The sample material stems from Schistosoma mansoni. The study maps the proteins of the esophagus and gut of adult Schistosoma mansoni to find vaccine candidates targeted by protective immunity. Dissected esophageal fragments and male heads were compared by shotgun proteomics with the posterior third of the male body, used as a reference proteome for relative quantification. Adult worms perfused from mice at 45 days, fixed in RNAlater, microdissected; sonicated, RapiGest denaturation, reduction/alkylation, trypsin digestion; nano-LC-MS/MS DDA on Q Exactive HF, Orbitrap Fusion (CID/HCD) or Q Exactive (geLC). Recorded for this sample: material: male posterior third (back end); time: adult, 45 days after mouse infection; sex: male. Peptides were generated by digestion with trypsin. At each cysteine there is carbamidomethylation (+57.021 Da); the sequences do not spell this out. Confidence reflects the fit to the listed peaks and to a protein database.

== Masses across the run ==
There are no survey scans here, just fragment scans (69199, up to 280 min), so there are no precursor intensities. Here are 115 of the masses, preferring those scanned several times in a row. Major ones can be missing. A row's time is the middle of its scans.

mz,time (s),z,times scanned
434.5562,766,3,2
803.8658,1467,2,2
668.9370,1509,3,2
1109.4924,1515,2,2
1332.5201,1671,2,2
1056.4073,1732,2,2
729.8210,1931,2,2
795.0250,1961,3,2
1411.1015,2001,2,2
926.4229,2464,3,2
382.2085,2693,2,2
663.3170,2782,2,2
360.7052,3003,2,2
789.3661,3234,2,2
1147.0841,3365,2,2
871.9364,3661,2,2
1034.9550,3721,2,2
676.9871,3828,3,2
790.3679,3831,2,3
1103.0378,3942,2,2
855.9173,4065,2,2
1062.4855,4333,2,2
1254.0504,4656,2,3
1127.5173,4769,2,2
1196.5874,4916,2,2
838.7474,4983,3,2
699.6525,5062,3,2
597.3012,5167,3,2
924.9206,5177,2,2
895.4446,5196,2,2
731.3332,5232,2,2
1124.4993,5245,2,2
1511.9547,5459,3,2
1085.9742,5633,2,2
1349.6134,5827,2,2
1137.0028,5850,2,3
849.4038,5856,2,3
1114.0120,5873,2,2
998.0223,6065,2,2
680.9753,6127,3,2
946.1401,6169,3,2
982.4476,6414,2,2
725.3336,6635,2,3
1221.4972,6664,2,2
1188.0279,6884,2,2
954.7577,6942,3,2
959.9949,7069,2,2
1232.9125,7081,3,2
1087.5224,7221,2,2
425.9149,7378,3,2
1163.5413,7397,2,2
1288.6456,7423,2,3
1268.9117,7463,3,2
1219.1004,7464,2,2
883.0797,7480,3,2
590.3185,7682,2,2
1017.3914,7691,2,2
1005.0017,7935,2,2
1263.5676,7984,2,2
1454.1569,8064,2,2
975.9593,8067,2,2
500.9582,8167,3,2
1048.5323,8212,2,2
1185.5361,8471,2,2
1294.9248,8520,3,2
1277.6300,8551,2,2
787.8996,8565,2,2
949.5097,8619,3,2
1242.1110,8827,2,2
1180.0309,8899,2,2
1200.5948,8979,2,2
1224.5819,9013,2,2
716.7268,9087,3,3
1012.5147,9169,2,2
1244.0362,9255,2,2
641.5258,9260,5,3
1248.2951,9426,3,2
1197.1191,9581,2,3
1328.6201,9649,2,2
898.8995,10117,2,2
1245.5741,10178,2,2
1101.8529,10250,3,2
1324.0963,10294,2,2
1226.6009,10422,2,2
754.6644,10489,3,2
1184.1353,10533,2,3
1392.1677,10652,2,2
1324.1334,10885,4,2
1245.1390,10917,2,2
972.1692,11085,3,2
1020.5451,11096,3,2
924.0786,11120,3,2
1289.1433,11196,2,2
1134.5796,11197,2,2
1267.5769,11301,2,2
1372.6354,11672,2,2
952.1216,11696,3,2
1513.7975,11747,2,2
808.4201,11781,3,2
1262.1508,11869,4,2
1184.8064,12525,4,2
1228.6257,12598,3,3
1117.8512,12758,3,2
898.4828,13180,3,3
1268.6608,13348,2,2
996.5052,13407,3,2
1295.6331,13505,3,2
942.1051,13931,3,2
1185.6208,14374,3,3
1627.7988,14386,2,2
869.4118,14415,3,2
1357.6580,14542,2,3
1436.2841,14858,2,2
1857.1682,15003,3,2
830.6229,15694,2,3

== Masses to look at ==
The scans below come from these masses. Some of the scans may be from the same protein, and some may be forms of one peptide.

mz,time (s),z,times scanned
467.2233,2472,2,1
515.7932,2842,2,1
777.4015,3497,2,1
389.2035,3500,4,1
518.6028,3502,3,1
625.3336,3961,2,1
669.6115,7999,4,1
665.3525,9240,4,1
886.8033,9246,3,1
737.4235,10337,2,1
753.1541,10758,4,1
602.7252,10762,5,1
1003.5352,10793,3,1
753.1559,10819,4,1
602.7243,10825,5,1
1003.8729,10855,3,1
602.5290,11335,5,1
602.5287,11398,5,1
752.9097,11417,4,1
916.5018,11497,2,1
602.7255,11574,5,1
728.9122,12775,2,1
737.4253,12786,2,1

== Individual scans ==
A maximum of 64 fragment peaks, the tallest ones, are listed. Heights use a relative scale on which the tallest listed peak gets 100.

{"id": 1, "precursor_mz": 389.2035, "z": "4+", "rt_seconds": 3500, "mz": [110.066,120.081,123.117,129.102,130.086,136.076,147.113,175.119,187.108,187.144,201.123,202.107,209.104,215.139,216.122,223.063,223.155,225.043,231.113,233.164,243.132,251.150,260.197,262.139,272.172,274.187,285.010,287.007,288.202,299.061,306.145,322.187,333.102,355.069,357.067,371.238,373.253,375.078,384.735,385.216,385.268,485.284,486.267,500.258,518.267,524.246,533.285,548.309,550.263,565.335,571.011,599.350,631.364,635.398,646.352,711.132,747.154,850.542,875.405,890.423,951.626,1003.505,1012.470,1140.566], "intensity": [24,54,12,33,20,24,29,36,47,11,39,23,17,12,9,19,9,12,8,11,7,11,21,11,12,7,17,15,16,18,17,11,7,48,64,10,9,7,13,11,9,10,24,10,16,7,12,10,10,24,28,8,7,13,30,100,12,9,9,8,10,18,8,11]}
Assignments: {"y1": 147.113, "y2": 262.139, "y5": 646.352, "y5+++": 216.122, "y7": 890.423, "y8": 1003.505, "y9": 1140.566, "y1-H2O": 129.102, "y1-NH3": 130.086, "b6-H2O": 533.285}
Peptide: AGTLAHLEDLRDDK
Est. probability: 90%
Protein: Paramyosin (A0A3Q0KIP4)

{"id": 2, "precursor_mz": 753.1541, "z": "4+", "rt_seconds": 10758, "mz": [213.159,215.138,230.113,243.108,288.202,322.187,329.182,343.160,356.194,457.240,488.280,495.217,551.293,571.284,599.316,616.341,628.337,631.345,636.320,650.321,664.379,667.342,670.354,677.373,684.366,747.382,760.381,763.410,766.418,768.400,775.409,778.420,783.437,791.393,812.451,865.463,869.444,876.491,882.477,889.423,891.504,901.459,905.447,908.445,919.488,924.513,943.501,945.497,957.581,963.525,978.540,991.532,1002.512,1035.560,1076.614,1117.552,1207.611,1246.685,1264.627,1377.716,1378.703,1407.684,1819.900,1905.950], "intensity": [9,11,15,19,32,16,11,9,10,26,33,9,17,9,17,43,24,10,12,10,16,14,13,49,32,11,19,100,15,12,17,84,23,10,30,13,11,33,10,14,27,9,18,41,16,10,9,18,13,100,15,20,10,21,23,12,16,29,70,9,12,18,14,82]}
Assignments: {"y2": 288.202, "y4": 488.280, "y5": 616.341, "y6": 763.410, "y7": 876.491, "y8": 963.525, "y9": 1076.614, "b3": 230.113, "b6": 551.293, "b7": 664.379, "b9": 908.445, "b13": 1407.684, "b14++": 768.400, "y5-NH3": 599.316, "b8-H2O": 775.409, "int LAH": 322.187, "int HLED": 495.217}
Peptide: AGTLAHLEDLRDDKLN(deam)GIISLFQAEIR
Est. probability: 85%
Competing matches: other, probability 15%
Protein: Paramyosin (A0A3Q0KIP4)

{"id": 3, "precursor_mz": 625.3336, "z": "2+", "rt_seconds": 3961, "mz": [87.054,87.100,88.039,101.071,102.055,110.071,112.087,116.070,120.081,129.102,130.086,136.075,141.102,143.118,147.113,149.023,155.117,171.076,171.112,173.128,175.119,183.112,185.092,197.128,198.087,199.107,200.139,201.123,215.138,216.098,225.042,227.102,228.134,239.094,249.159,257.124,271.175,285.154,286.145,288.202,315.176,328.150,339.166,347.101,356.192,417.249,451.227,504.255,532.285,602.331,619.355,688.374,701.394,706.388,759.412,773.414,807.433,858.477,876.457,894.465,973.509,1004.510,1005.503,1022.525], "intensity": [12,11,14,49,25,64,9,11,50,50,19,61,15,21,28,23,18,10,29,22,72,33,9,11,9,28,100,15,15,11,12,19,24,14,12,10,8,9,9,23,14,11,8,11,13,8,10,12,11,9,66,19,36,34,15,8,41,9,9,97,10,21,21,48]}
Assignments: {"y1": 175.119, "y2": 288.202, "y5": 619.355, "y6": 706.388, "y7": 807.433, "y8": 894.465, "y9": 1022.525, "b2": 228.134, "b3": 356.192, "y2-NH3": 271.175, "y5-NH3": 602.331, "y6-H2O": 688.374, "y8-H2O": 876.457, "y9-H2O": 1004.510, "y9-NH3": 1005.503, "b3-NH3": 339.166, "a1": 87.054, "a2": 200.139, "int SP": 185.092, "int QS-H2O": 198.087, "int QS": 216.098, "Imm-Q": 101.071, "Imm-R-NH3": 112.087, "Imm-F": 120.081}
Peptide: NLQSTSPSFIR
Est. probability: 90%
Protein: Paramyosin (A0A3Q0KIP4)

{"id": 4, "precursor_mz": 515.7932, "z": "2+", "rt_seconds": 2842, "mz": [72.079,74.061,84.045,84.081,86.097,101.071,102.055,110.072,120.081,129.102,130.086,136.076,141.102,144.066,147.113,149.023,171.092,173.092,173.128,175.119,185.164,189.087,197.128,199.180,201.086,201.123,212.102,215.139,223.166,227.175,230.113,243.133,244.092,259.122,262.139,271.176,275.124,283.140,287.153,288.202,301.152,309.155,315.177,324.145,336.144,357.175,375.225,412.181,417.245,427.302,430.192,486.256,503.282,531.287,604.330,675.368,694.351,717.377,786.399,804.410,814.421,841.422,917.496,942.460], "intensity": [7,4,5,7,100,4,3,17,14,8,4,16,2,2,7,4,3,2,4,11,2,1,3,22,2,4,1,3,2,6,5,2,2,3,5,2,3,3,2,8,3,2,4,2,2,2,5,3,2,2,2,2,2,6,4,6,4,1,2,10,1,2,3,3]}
Assignments: {"y1": 147.113, "y2": 262.139, "y3": 375.225, "y4": 503.282, "y5": 604.330, "y6": 675.368, "y7": 804.410, "y8": 917.496, "b2": 227.175, "y1-H2O": 129.102, "y1-NH3": 130.086, "y4-NH3": 486.256, "y7-H2O": 786.399, "a2": 199.180, "int AT": 173.092, "int EA": 201.086, "int TQ-H2O": 212.102, "int LE-CO": 215.139, "int TQ": 230.113, "int LE": 243.133, "int ATQ-H2O": 283.140, "int ATQ": 301.152, "int QLD": 357.175, "int EATQ": 430.192, "Imm-T": 74.061, "Imm-E-H2O": 84.045, "Imm-K-NH3": 84.081, "Imm-L/I": 86.097, "Imm-Q": 101.071, "Imm-E": 102.055}
Peptide: ILEATQLDK
Est. probability: 99%
Protein: Paramyosin (A0A3Q0KIP4)

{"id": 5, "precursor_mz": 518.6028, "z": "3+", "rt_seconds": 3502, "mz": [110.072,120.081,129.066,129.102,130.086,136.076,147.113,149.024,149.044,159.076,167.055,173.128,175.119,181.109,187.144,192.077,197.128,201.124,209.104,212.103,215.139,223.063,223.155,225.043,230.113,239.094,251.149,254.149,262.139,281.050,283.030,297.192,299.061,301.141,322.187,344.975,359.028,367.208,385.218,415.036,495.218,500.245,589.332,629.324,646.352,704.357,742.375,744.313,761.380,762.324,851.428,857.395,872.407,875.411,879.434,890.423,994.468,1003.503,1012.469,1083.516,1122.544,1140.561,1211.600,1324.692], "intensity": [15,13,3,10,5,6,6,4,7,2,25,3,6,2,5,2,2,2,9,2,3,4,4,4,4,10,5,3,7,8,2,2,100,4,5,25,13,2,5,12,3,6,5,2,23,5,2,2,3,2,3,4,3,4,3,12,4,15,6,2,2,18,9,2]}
Same neutral mass as scan 1, in a different charge state and at about the same time. The peaks in common include that scan's y1, y2, y5, y7, y8 and y9.
Assignments: {"y1": 147.113, "y2": 262.139, "y5": 646.352, "y6": 761.380, "y7": 890.423, "y8": 1003.503, "y9": 1140.561, "y10": 1211.600, "y11": 1324.692, "b2": 129.066, "b3": 230.113, "b13++": 704.357, "y1-H2O": 129.102, "y1-NH3": 130.086, "y5-NH3": 629.324, "y7-H2O": 872.407, "y9-H2O": 1122.544, "b3-H2O": 212.103, "int LAH": 322.187, "int DLR": 385.218, "int HLED": 495.218, "int DLRD": 500.245, "Imm-H": 110.072}
Peptide: AGTLAHLEDLRDDK
Est. probability: 99%
Protein: Paramyosin (A0A3Q0KIP4)

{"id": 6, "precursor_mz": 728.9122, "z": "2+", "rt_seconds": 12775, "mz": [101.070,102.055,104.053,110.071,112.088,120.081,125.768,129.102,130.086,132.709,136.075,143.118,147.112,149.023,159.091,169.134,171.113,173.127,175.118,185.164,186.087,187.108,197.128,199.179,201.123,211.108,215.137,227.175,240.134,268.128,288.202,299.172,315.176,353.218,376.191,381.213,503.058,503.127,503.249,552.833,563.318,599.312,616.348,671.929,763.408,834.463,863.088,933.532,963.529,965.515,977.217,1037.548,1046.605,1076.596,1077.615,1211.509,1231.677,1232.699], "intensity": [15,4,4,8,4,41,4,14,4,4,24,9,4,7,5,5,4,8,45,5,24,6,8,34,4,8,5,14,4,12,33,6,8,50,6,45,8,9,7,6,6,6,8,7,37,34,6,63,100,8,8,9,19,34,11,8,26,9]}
Relative to scan 2, the neutral mass is about 1552.78 Da lighter. The peaks in common include scan 2's y2, y6, y8 and y9.
Assignments: {"y1": 175.118, "y2": 288.202, "y6": 763.408, "y8": 963.529, "y9": 1076.596, "b2": 211.108, "b3": 268.128, "b4": 381.213, "y5-NH3": 599.312, "b6-H2O": 563.318, "a3": 240.134, "a4": 353.218, "int GI-CO": 143.118, "int GI": 171.113, "int IS-CO": 173.127, "int II-CO": 199.179, "int IS": 201.123, "int II": 227.175, "Imm-Q": 101.070, "Imm-E": 102.055, "Imm-R-NH3": 112.088, "Imm-F": 120.081}
Peptide: LN(-nh3)GIISLFQAEIR
Est. probability: 70%
Competing matches: other, probability 30%
Protein: Paramyosin (A0A3Q0KIP4), if the peptide is right

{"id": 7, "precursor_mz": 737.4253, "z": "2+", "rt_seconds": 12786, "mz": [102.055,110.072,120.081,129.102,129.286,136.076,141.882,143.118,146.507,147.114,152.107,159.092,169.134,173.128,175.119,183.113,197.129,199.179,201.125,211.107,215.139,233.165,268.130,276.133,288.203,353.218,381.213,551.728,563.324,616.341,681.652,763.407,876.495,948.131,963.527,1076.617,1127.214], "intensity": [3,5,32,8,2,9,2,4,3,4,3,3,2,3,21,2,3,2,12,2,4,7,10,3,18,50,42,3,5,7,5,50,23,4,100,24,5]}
Relative to scan 2, this peptide measures about 1535.75 Da lighter. The peaks in common include that scan's y2, y5, y6, y7, y8 and y9.
Assignments: {"y1": 175.119, "y2": 288.203, "y5": 616.341, "y6": 763.407, "y7": 876.495, "y8": 963.527, "y9": 1076.617, "b2-NH3": 211.107, "b3-NH3": 268.130, "b4-NH3": 381.213, "int IS-CO": 173.128, "int IS-H2O": 183.113, "int IS": 201.125, "int FQ": 276.133, "Imm-E": 102.055, "Imm-F": 120.081}
Peptide: LNGIISLFQAEIR
Est. probability: 99%
Protein: Paramyosin (A0A3Q0KIP4)

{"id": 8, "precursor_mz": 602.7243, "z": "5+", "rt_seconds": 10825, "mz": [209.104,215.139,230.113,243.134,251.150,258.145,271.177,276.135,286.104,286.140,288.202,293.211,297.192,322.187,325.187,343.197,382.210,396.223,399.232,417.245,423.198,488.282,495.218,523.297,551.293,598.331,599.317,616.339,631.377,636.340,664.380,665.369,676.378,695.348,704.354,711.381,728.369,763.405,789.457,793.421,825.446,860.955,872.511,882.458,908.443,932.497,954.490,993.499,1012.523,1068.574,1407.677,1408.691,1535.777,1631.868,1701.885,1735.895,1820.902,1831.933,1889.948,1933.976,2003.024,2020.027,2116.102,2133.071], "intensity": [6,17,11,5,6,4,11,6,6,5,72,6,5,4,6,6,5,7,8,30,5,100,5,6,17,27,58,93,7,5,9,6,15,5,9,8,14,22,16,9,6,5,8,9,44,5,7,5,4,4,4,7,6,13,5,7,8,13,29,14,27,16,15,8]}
Same neutral mass as scan 2, at another charge. Recurring here: that scan's b6, b7, b9, b13, y2, y4, y5 and y6.
Assignments: {"y2": 288.202, "y3": 417.245, "y4": 488.282, "y5": 616.339, "y6": 763.405, "y6++": 382.210, "b3": 230.113, "b4": 343.197, "b6": 551.293, "b7": 664.380, "b8": 793.421, "b9": 908.443, "b13": 1407.677, "b13++": 704.354, "b14": 1535.777, "b16++": 882.458, "b17": 1820.902, "b18": 1933.976, "y2-NH3": 271.177, "y3-H2O": 399.232, "y5-H2O": 598.331, "b4-H2O": 325.187, "b5-H2O": 396.223, "b13-H2O++": 695.348, "b20-H2O": 2116.102, "a6": 523.297, "parent-NH3^5": 599.317, "int AH": 209.104, "int TL": 215.139, "int LE": 243.134, "int HL": 251.150, "int FQ": 276.135, "int LN(deam)G": 286.140, "int LAH": 322.187, "int HLED": 495.218, "b13 isotope": 1408.691}
Peptide: AGTLAHLEDLRDDKLN(deam)GIISLFQAEIR
Est. probability: 95%
Protein: Paramyosin (A0A3Q0KIP4)

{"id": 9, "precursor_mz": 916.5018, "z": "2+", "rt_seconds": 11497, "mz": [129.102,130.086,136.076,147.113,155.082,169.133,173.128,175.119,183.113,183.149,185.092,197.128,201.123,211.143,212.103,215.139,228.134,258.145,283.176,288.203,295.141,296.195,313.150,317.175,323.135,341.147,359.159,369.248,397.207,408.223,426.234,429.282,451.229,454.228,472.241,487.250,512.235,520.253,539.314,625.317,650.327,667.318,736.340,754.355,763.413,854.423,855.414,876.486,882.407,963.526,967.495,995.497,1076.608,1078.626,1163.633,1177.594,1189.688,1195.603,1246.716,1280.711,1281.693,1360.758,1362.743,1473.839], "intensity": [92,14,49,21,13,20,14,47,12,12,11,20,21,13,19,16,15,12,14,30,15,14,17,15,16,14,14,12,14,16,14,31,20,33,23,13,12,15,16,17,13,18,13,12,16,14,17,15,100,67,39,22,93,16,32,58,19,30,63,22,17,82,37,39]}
Relative to scan 7, the neutral mass is about 358.15 Da heavier. Shared peaks include scan 7's y1, y2, y6, y7, y8 and y9.
Assignments: {"y1": 175.119, "y2": 288.203, "y6": 763.413, "y7": 876.486, "y8": 963.526, "y9": 1076.608, "y10": 1189.688, "y11": 1246.716, "y12": 1360.758, "y13": 1473.839, "b3": 359.159, "b4": 472.241, "b3-H2O": 341.147, "b4-H2O": 454.228, "b8-H2O++": 426.234}
Peptide: DDKLNGIISLFQAEIR
Est. probability: 99%
Protein: Paramyosin (A0A3Q0KIP4)

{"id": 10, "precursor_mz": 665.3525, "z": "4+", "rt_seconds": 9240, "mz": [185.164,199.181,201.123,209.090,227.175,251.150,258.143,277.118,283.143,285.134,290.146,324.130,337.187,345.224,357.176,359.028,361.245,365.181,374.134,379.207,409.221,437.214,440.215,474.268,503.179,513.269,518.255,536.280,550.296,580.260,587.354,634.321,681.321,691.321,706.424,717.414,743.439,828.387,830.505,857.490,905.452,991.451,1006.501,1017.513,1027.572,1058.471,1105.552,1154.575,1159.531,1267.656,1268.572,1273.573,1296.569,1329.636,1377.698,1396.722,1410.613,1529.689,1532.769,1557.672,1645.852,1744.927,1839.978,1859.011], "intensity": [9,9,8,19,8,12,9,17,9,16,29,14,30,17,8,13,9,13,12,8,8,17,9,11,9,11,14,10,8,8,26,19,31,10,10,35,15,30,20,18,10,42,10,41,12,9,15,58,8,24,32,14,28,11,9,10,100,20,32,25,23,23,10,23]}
Assignments: {"y3": 345.224, "y4": 474.268, "y5": 587.354, "y7": 743.439, "y8": 857.490, "y9": 1017.513, "y10": 1154.575, "y11": 1267.656, "y13": 1532.769, "y14": 1645.852, "y15": 1744.927, "b2": 209.090, "b4": 365.181, "y12-H2O": 1377.698, "y16-H2O": 1839.978, "a4": 337.187, "int DAH": 324.130, "int LHQ": 379.207, "int IDAH": 437.214}
Peptide: (pyro)-QPGVIDAHLVLHQLHCNGVLEGIR
Est. probability: 99%
Protein: Paramyosin (A0A3Q0KIP4)
Likely also present: HFGSYVTHETHNFIYFYLDDR/4 at m/z 666.06, with b2 285.134, y2 290.146, y4 518.255, y5 681.321, b6 691.321, y6 828.387, y7 991.451, b9 1058.471, b11 1296.569, b12 1410.613

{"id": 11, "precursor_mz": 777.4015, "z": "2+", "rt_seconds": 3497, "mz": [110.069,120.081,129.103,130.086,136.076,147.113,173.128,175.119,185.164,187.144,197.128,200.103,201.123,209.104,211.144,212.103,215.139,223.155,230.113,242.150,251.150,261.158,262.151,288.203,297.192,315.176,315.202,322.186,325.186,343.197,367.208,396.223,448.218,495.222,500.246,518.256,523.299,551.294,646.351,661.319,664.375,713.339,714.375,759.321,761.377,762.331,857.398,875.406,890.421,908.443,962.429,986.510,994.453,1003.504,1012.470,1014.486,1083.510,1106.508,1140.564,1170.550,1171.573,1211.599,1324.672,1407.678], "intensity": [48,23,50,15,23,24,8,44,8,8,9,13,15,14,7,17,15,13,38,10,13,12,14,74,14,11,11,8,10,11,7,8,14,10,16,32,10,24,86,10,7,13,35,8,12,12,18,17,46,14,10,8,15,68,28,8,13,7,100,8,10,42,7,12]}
The same neutral mass as scan 5, in a different charge state and at about the same time. The peaks in common include that scan's y1, y5, y6, y7, y8, y9, y10 and y11.
Assignments: {"y1": 147.113, "y5": 646.351, "y6": 761.377, "y7": 890.421, "y8": 1003.504, "y9": 1140.564, "y10": 1211.599, "y11": 1324.672, "b3": 230.113, "b4": 343.197, "b6": 551.294, "b7": 664.375, "b9": 908.443, "b13": 1407.678, "y1-H2O": 129.103, "y1-NH3": 130.086, "b3-H2O": 212.103, "b4-H2O": 325.186, "b5-H2O": 396.223, "a4": 315.202, "a6": 523.299, "int TL-CO": 187.144, "int TL-H2O": 197.128, "int AH": 209.104, "int TL": 215.139, "int HL-CO": 223.155, "int HL": 251.150, "int LAH": 322.186, "int HLED": 495.222, "int DLRD": 500.246, "Imm-H": 110.069}
Peptide: AGTLAHLEDLRDDK
Est. probability: 99%
Protein: Paramyosin (A0A3Q0KIP4)

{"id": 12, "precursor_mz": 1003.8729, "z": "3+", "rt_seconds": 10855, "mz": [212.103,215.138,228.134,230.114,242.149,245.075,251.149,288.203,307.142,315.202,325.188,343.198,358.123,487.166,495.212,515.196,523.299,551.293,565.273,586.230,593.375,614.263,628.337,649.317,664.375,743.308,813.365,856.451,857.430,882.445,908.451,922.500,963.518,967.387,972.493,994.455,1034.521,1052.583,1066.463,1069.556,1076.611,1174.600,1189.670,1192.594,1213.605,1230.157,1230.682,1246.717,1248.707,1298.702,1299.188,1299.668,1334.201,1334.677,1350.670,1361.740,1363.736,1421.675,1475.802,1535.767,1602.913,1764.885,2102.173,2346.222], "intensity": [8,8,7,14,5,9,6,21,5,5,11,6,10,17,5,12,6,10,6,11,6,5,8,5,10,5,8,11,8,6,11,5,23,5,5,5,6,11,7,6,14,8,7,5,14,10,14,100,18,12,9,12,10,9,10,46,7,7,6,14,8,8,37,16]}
The same neutral mass as scan 2, in a different charge state, but 2 min later. The peaks in common include that scan's b3, b6, b7, b9, y2, y8 and y9.
Assignments: {"y2": 288.203, "y8": 963.518, "y9": 1076.611, "y11": 1246.717, "y12": 1361.740, "y14": 1602.913, "y18": 2102.173, "y20": 2346.222, "y21++": 1230.157, "y22++": 1298.702, "y23++": 1334.201, "b3": 230.114, "b4": 343.198, "b6": 551.293, "b7": 664.375, "b9": 908.451, "b14": 1535.767, "b16++": 882.445, "b3-H2O": 212.103, "b4-H2O": 325.188, "a4": 315.202, "a6": 523.299, "int TL": 215.138, "int ED": 245.075, "int HL": 251.149}
Peptide: AGTLAHLEDLRDDKLN(deam)GIISLFQAEIR
Est. probability: 99%
Protein: Paramyosin (A0A3Q0KIP4)

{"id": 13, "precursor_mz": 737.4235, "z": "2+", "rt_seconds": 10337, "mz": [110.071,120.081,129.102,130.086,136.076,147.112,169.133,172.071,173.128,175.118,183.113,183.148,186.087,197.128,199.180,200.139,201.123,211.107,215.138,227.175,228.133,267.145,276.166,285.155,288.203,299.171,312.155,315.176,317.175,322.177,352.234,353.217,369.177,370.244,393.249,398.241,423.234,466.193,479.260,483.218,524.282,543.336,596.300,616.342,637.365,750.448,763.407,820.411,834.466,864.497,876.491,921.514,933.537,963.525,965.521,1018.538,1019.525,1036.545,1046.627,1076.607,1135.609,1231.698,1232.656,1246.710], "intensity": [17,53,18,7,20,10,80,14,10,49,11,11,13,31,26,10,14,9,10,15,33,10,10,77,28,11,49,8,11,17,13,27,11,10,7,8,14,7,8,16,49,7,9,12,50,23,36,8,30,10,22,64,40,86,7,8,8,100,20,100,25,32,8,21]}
The same precursor as scan 7, but 41 min earlier. Recurring here: scan 7's y1, y2, y5, y6, y7, y8 and y9.
Assignments: {"y1": 175.118, "y2": 288.203, "y5": 616.342, "y6": 763.407, "y7": 876.491, "y8": 963.525, "y9": 1076.607, "y11": 1246.710, "b2": 228.133, "b3": 285.155, "b4": 398.241, "b2-NH3": 211.107, "b3-H2O": 267.145, "a2": 200.139, "a4": 370.244, "Imm-F": 120.081}
Peptide: LNGIISLFQAEIR
Est. probability: 99%
Protein: Paramyosin (A0A3Q0KIP4)

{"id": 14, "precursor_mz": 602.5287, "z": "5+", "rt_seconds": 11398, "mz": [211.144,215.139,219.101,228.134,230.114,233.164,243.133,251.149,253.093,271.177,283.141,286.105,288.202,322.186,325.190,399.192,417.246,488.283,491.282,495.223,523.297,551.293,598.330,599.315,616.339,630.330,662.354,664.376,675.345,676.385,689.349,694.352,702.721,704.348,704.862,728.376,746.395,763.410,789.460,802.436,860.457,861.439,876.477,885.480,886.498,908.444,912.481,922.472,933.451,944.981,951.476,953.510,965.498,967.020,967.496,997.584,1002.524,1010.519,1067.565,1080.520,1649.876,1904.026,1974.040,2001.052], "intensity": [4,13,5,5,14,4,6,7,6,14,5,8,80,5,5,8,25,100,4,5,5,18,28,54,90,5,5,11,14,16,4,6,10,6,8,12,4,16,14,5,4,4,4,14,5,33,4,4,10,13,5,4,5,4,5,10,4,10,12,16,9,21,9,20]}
Compared with scan 8, this peptide measures about 0.98 Da lighter. The peaks in common include that scan's b7, b9, b13++, y2, y3, y4, y5 and y6.
Assignments: {"y2": 288.202, "y3": 417.246, "y4": 488.283, "y5": 616.339, "y6": 763.410, "b3": 230.114, "b6": 551.293, "b7": 664.376, "b9": 908.444, "b13++": 704.348, "b18++": 967.020, "y2-NH3": 271.177, "y5-H2O": 598.330, "y5-NH3": 599.315, "b4-H2O": 325.190, "a6": 523.297, "int TL": 215.139, "int LN": 228.134, "int LE": 243.133, "int HL": 251.149, "int LAH": 322.186, "int HLED": 495.223}
Peptide: AGTLAHLEDLRDDKLNGIISLFQAEIR
Est. probability: 90%
Protein: Paramyosin (A0A3Q0KIP4)

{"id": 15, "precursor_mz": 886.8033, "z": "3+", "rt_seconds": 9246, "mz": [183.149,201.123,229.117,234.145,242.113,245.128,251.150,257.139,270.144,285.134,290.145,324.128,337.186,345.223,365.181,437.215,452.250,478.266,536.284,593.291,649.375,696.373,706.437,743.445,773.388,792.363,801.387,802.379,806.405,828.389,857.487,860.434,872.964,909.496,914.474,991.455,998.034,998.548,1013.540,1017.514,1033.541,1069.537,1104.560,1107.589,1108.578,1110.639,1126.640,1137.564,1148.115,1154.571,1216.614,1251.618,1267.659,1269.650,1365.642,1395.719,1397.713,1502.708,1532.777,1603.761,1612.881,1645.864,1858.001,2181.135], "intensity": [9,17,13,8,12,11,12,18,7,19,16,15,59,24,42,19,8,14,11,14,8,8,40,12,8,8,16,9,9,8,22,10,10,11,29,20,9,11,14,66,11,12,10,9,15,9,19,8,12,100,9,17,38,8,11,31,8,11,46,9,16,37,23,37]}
The same neutral mass as scan 10, at another charge and at about the same time. Recurring here: scan 10's y3, y7, y8, y9, y10, y11, y13 and y14.
Assignments: {"y3": 345.223, "y7": 743.445, "y8": 857.487, "y9": 1017.514, "y10": 1154.571, "y11": 1267.659, "y12": 1395.719, "y13": 1532.777, "y14": 1645.864, "y15++": 872.964, "y16": 1858.001, "y17++": 998.034, "y18++": 1033.541, "y19": 2181.135, "b4": 365.181, "b5": 478.266, "b6": 593.291, "b8": 801.387, "b9": 914.474, "b10": 1013.540, "b11": 1126.640, "b13++": 696.373, "y10-NH3": 1137.564, "a4": 337.186, "a8": 773.388, "int ID-CO": 201.123, "int ID": 229.117, "int HL": 251.150, "int DAH": 324.128, "int IDAH": 437.215}
Peptide: (pyro)-QPGVIDAHLVLHQLHCNGVLEGIR
Est. probability: 99%
Protein: Paramyosin (A0A3Q0KIP4)

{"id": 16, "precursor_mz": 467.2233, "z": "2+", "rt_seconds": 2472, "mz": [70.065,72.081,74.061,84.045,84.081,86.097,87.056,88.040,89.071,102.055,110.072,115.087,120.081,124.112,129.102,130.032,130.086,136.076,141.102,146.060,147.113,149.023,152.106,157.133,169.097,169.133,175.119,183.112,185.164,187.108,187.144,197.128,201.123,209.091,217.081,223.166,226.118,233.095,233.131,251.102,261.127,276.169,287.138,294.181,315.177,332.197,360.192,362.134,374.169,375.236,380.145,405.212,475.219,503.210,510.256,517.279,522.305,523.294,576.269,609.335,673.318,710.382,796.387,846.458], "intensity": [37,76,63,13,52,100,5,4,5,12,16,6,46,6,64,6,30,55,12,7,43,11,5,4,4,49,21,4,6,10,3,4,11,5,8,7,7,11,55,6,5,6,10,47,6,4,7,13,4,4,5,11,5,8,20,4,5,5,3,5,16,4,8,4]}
Assignments: {"y1": 147.113, "y2": 294.181, "y4": 510.256, "y5": 673.318, "b2": 261.127, "y1-H2O": 129.102, "y1-NH3": 130.086, "y2-H2O": 276.169, "y3-H2O": 405.212, "b2-CH4SO": 197.128, "b3-CH4SO": 360.192, "b5-CH4SO": 576.269, "a2": 233.131, "int YSE-H2O": 362.134, "int YSE": 380.145, "Imm-E-H2O": 84.045, "Imm-K-NH3": 84.081, "Imm-L/I": 86.097, "Imm-E": 102.055, "Imm-F": 120.081, "Imm-Y": 136.076}
Peptide: M(ox)IYSEFK
Est. probability: 99%
Protein: Paramyosin (A0A3Q0KIP4)

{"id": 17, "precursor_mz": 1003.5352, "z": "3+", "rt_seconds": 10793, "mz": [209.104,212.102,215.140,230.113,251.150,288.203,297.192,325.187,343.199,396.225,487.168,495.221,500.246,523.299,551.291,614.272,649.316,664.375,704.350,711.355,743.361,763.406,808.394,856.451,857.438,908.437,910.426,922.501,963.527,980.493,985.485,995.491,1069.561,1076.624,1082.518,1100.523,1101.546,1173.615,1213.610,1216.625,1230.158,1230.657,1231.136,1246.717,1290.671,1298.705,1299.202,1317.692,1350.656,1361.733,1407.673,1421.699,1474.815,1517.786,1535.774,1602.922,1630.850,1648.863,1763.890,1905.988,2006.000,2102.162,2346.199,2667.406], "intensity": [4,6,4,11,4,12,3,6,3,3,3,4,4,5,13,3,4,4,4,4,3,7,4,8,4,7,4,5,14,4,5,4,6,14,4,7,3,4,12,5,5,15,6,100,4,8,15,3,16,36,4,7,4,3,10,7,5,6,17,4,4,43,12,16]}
The same neutral mass as scan 14, in a different charge state, but 10 min earlier. The peaks in common include that scan's b3, b6, b7, b9, b13++, y2 and y6.
Assignments: {"y2": 288.203, "y6": 763.406, "y8": 963.527, "y9": 1076.624, "y11": 1246.717, "b3": 230.113, "b4": 343.199, "b6": 551.291, "b7": 664.375, "b9": 908.437, "b13": 1407.673, "b13++": 704.350, "b14": 1535.774, "b15": 1648.863, "b3-H2O": 212.102, "b4-H2O": 325.187, "b5-H2O": 396.225, "b14-H2O": 1517.786, "b15-H2O": 1630.850, "a6": 523.299, "int AH": 209.104, "int TL": 215.140, "int HL": 251.150, "int HLED": 495.221, "int DLRD": 500.246}
Peptide: AGTLAHLEDLRDDKLNGIISLFQAEIR
Est. probability: 90%
Protein: Paramyosin (A0A3Q0KIP4)

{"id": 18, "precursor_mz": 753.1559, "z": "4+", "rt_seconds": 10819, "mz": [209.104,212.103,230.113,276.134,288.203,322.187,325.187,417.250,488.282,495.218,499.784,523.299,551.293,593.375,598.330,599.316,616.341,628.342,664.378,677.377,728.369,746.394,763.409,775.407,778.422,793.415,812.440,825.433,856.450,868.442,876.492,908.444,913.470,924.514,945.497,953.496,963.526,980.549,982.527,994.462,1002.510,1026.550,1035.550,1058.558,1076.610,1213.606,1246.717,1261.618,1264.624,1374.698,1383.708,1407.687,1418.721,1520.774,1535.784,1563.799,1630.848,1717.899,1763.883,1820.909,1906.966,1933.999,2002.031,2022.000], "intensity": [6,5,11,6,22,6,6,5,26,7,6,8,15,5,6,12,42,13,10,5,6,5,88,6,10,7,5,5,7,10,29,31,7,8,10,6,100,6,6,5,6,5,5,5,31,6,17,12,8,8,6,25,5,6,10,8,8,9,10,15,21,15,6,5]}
The same neutral mass as scan 12, at another charge. The peaks in common include that scan's b6, b7, b9, b14, y2, y8, y9 and y11.
Assignments: {"y2": 288.203, "y3": 417.250, "y4": 488.282, "y5": 616.341, "y6": 763.409, "y7": 876.492, "y8": 963.526, "y9": 1076.610, "y11": 1246.717, "b3": 230.113, "b6": 551.293, "b7": 664.378, "b8": 793.415, "b9": 908.444, "b13": 1407.687, "b14": 1535.784, "b16": 1763.883, "b17": 1820.909, "b18": 1933.999, "y5-H2O": 598.330, "y5-NH3": 599.316, "b3-H2O": 212.103, "b4-H2O": 325.187, "b8-H2O": 775.407, "b15-H2O": 1630.848, "b20-H2O++": 1058.558, "a6": 523.299, "int AH": 209.104, "int FQ": 276.134, "int LAH": 322.187, "int HLED": 495.218}
Peptide: AGTLAHLEDLRDDKLN(deam)GIISLFQAEIR
Est. probability: 85%
Competing matches: other, probability 15%
Protein: Paramyosin (A0A3Q0KIP4)

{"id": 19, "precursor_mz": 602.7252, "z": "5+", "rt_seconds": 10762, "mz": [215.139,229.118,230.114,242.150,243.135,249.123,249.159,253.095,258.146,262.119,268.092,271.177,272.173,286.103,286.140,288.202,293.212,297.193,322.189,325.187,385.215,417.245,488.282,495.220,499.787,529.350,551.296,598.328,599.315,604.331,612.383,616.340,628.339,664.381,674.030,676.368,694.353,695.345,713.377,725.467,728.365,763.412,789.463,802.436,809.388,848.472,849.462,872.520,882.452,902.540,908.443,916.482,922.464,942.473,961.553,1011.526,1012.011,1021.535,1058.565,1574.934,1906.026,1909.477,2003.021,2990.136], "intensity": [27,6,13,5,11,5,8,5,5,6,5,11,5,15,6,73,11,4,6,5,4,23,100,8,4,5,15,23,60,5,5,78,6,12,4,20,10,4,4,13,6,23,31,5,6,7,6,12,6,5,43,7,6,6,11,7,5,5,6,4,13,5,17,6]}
Same neutral mass as scan 2, in a different charge state and at about the same time. Shared peaks include that scan's b3, b6, b7, b9, y2, y4, y5 and y6.
Assignments: {"y2": 288.202, "y3": 417.245, "y4": 488.282, "y5": 616.340, "y6": 763.412, "b3": 230.114, "b6": 551.296, "b7": 664.381, "b9": 908.443, "b10": 1021.535, "b16++": 882.452, "y2-NH3": 271.177, "y5-H2O": 598.328, "b4-H2O": 325.187, "b13-H2O++": 695.345, "b20-H2O++": 1058.565, "parent-NH3^5": 599.315, "int TL": 215.139, "int DL": 229.118, "int LE": 243.135, "int LN(deam)G": 286.140, "int LAH": 322.189, "int HLED": 495.220}
Peptide: AGTLAHLEDLRDDKLN(deam)GIISLFQAEIR
Est. probability: 80%
Competing matches: other, probability 20%
Protein: Paramyosin (A0A3Q0KIP4), if the peptide is right

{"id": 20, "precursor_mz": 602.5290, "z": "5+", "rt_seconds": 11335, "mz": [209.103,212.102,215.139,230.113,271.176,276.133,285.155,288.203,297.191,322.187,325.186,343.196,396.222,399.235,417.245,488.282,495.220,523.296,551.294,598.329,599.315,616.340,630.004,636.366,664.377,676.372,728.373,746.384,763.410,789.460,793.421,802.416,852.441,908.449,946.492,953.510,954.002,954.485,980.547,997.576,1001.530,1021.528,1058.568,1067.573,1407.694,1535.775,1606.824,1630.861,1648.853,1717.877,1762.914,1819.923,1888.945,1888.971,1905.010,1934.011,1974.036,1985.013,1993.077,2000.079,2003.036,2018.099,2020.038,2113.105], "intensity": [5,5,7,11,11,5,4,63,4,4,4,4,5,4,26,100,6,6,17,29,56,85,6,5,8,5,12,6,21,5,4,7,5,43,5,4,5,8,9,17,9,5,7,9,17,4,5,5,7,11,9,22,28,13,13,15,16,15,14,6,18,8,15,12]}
The same precursor as scan 14. The peaks in common include scan 14's b6, b7, b9, y2, y3, y4, y5 and y6.
Assignments: {"y2": 288.203, "y3": 417.245, "y4": 488.282, "y5": 616.340, "y6": 763.410, "b3": 230.113, "b4": 343.196, "b6": 551.294, "b7": 664.377, "b8": 793.421, "b9": 908.449, "b10": 1021.528, "b13": 1407.694, "b14": 1535.775, "b15": 1648.853, "b16": 1762.914, "b17": 1819.923, "y2-NH3": 271.176, "y3-H2O": 399.235, "y5-H2O": 598.329, "y5-NH3": 599.315, "y6-NH3": 746.384, "y8-NH3": 946.492, "b3-H2O": 212.102, "b4-H2O": 325.186, "b5-H2O": 396.222, "b15-H2O": 1630.861, "a6": 523.296, "int AH": 209.103, "int TL": 215.139, "int FQ": 276.133, "int LNG": 285.155, "int LAH": 322.187, "int HLED": 495.220}
Peptide: AGTLAHLEDLRDDKLNGIISLFQAEIR
Est. probability: 99%
Protein: Paramyosin (A0A3Q0KIP4)

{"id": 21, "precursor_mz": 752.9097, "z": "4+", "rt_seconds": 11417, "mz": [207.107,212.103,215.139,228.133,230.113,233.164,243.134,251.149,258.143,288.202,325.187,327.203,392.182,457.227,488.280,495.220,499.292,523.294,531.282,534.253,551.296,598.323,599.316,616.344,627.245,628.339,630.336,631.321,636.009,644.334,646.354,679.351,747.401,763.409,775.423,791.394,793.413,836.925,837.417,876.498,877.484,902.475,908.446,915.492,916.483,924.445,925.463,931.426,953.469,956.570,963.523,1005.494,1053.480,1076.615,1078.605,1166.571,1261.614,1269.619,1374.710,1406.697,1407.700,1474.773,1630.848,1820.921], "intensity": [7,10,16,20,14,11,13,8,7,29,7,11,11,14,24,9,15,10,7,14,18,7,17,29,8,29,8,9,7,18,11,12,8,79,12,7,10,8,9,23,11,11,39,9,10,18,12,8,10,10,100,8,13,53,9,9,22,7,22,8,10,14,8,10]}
The same neutral mass as scan 20, at another charge. Recurring here: scan 20's b6, b8, b9, b13, y2, y4, y5 and y6.
Assignments: {"y2": 288.202, "y4": 488.280, "y5": 616.344, "y6": 763.409, "y7": 876.498, "y8": 963.523, "y9": 1076.615, "y16++": 916.483, "b3": 230.113, "b6": 551.296, "b8": 793.413, "b9": 908.446, "b13": 1407.700, "y5-H2O": 598.323, "y5-NH3": 599.316, "b3-H2O": 212.103, "b4-H2O": 325.187, "b7-H2O": 646.354, "b8-H2O": 775.423, "b15-H2O": 1630.848, "a6": 523.294, "int TL": 215.139, "int LN": 228.133, "int LE": 243.134, "int HL": 251.149, "int HLED": 495.220}
Peptide: AGTLAHLEDLRDDKLNGIISLFQAEIR
Est. probability: 99%
Protein: Paramyosin (A0A3Q0KIP4)

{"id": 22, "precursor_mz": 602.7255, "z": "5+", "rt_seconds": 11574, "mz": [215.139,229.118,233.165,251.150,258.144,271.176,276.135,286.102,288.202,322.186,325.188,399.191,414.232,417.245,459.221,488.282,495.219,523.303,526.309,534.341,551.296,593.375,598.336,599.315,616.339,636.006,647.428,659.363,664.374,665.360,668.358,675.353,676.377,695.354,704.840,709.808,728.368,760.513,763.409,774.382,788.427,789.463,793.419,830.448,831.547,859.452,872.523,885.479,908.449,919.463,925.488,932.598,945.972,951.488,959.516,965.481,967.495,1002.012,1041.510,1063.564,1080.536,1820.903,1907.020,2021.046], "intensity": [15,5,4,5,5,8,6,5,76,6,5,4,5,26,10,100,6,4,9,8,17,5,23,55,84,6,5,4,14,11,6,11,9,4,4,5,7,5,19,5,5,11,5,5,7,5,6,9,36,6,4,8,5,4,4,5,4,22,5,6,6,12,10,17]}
The same neutral mass as scan 18, in a different charge state, but 13 min later. Recurring here: scan 18's b8, b9, b17, y2, y3, y4, y5 and y6.
Assignments: {"y2": 288.202, "y3": 417.245, "y4": 488.282, "y5": 616.339, "y6": 763.409, "b5": 414.232, "b6": 551.296, "b7": 664.374, "b8": 793.419, "b9": 908.449, "b17": 1820.903, "b18++": 967.495, "y2-NH3": 271.176, "y5-H2O": 598.336, "y7-NH3": 859.452, "b4-H2O": 325.188, "b13-H2O++": 695.354, "parent-NH3^5": 599.315, "int TL": 215.139, "int DL": 229.118, "int HL": 251.150, "int FQ": 276.135, "int LAH": 322.186, "int HLED": 495.219}
Peptide: AGTLAHLEDLRDDKLN(deam)GIISLFQAEIR
Est. probability: 85%
Competing matches: AGTLAHLEDLR(cit)DDKLNGIISLFQAEIR, probability 5%
The peaks do not settle the modification site.
Protein: Paramyosin (A0A3Q0KIP4)

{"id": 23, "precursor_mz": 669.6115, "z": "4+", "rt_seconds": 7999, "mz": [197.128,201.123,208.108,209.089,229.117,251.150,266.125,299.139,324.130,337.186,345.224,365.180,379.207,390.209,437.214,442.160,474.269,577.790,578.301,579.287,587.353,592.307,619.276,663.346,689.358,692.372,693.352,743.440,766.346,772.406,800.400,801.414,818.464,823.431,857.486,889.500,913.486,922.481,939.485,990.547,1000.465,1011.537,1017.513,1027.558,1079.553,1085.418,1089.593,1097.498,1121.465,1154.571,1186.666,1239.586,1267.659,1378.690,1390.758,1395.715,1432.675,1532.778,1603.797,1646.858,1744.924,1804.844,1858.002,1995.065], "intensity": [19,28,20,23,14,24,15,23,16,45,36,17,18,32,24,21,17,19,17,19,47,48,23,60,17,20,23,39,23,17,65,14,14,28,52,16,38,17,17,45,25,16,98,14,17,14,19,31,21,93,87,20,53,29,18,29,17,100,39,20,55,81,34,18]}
Relative to scan 15, the neutral mass is about 17.03 Da heavier. The peaks in common include that scan's y7, y8, y9, y10, y11, y12, y13 and y16.
Assignments: {"y3": 345.224, "y4": 474.269, "y5": 587.353, "y7": 743.440, "y8": 857.486, "y9": 1017.513, "y10": 1154.571, "y10++": 577.790, "y11": 1267.659, "y12": 1395.715, "y13": 1532.778, "y14++": 823.431, "y15": 1744.924, "y16": 1858.002, "y17": 1995.065, "y12-NH3": 1378.690, "y12-H2O++": 689.358, "b2-H2O": 208.108, "b2-NH3": 209.089, "b4-NH3": 365.180, "b6-H2O": 592.307, "b7-H2O": 663.346, "b8-H2O": 800.400, "b9-H2O": 913.486, "b13-H2O": 1390.758, "int ID-CO": 201.123, "int ID": 229.117, "int HL": 251.150, "int HQ": 266.125, "int DAH": 324.130, "int LHQ": 379.207, "int IDAH": 437.214}
Peptide: QPGVIDAHLVLHQLHCNGVLEGIR
Est. probability: 99%
Protein: Paramyosin (A0A3Q0KIP4)

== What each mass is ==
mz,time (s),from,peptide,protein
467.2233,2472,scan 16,M(ox)IYSEFK,Paramyosin (A0A3Q0KIP4)
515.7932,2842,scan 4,ILEATQLDK,Paramyosin (A0A3Q0KIP4)
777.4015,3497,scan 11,AGTLAHLEDLRDDK,Paramyosin (A0A3Q0KIP4)
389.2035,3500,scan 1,AGTLAHLEDLRDDK,Paramyosin (A0A3Q0KIP4)
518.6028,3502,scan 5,AGTLAHLEDLRDDK,Paramyosin (A0A3Q0KIP4)
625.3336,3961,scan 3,NLQSTSPSFIR,Paramyosin (A0A3Q0KIP4)
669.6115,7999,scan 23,QPGVIDAHLVLHQLHCNGVLEGIR,Paramyosin (A0A3Q0KIP4)
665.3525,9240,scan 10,(pyro)-QPGVIDAHLVLHQLHCNGVLEGIR,Paramyosin (A0A3Q0KIP4)
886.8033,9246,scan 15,(pyro)-QPGVIDAHLVLHQLHCNGVLEGIR,Paramyosin (A0A3Q0KIP4)
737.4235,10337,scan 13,LNGIISLFQAEIR,Paramyosin (A0A3Q0KIP4)
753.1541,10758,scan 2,AGTLAHLEDLRDDKLN(deam)GIISLFQAEIR,Paramyosin (A0A3Q0KIP4)
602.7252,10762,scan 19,AGTLAHLEDLRDDKLN(deam)GIISLFQAEIR (uncertain),"Paramyosin (A0A3Q0KIP4), if the peptide is right"
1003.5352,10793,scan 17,AGTLAHLEDLRDDKLNGIISLFQAEIR,Paramyosin (A0A3Q0KIP4)
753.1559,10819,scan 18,AGTLAHLEDLRDDKLN(deam)GIISLFQAEIR,Paramyosin (A0A3Q0KIP4)
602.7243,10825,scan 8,AGTLAHLEDLRDDKLN(deam)GIISLFQAEIR,Paramyosin (A0A3Q0KIP4)
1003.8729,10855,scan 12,AGTLAHLEDLRDDKLN(deam)GIISLFQAEIR,Paramyosin (A0A3Q0KIP4)
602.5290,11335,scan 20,AGTLAHLEDLRDDKLNGIISLFQAEIR,Paramyosin (A0A3Q0KIP4)
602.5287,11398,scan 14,AGTLAHLEDLRDDKLNGIISLFQAEIR,Paramyosin (A0A3Q0KIP4)
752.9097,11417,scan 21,AGTLAHLEDLRDDKLNGIISLFQAEIR,Paramyosin (A0A3Q0KIP4)
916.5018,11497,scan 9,DDKLNGIISLFQAEIR,Paramyosin (A0A3Q0KIP4)
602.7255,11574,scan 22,AGTLAHLEDLRDDKLN(deam)GIISLFQAEIR (site uncertain),Paramyosin (A0A3Q0KIP4)
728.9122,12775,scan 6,LN(-nh3)GIISLFQAEIR (uncertain),"Paramyosin (A0A3Q0KIP4), if the peptide is right"
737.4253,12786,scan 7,LNGIISLFQAEIR,Paramyosin (A0A3Q0KIP4)

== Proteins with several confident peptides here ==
- Scans 1, 2, 3, 4, 5, 7, 8, 9, 10, 11, 12, 13, 14, 15, 16, 17, 18, 20, 21, 22 and 23: 8 peptides of Paramyosin (A0A3Q0KIP4). These scans cover residues 648-658, 667-690, 700-706, 731-739 and 753-779 of its 1946 residues. Scans 6 and 19 may belong here too.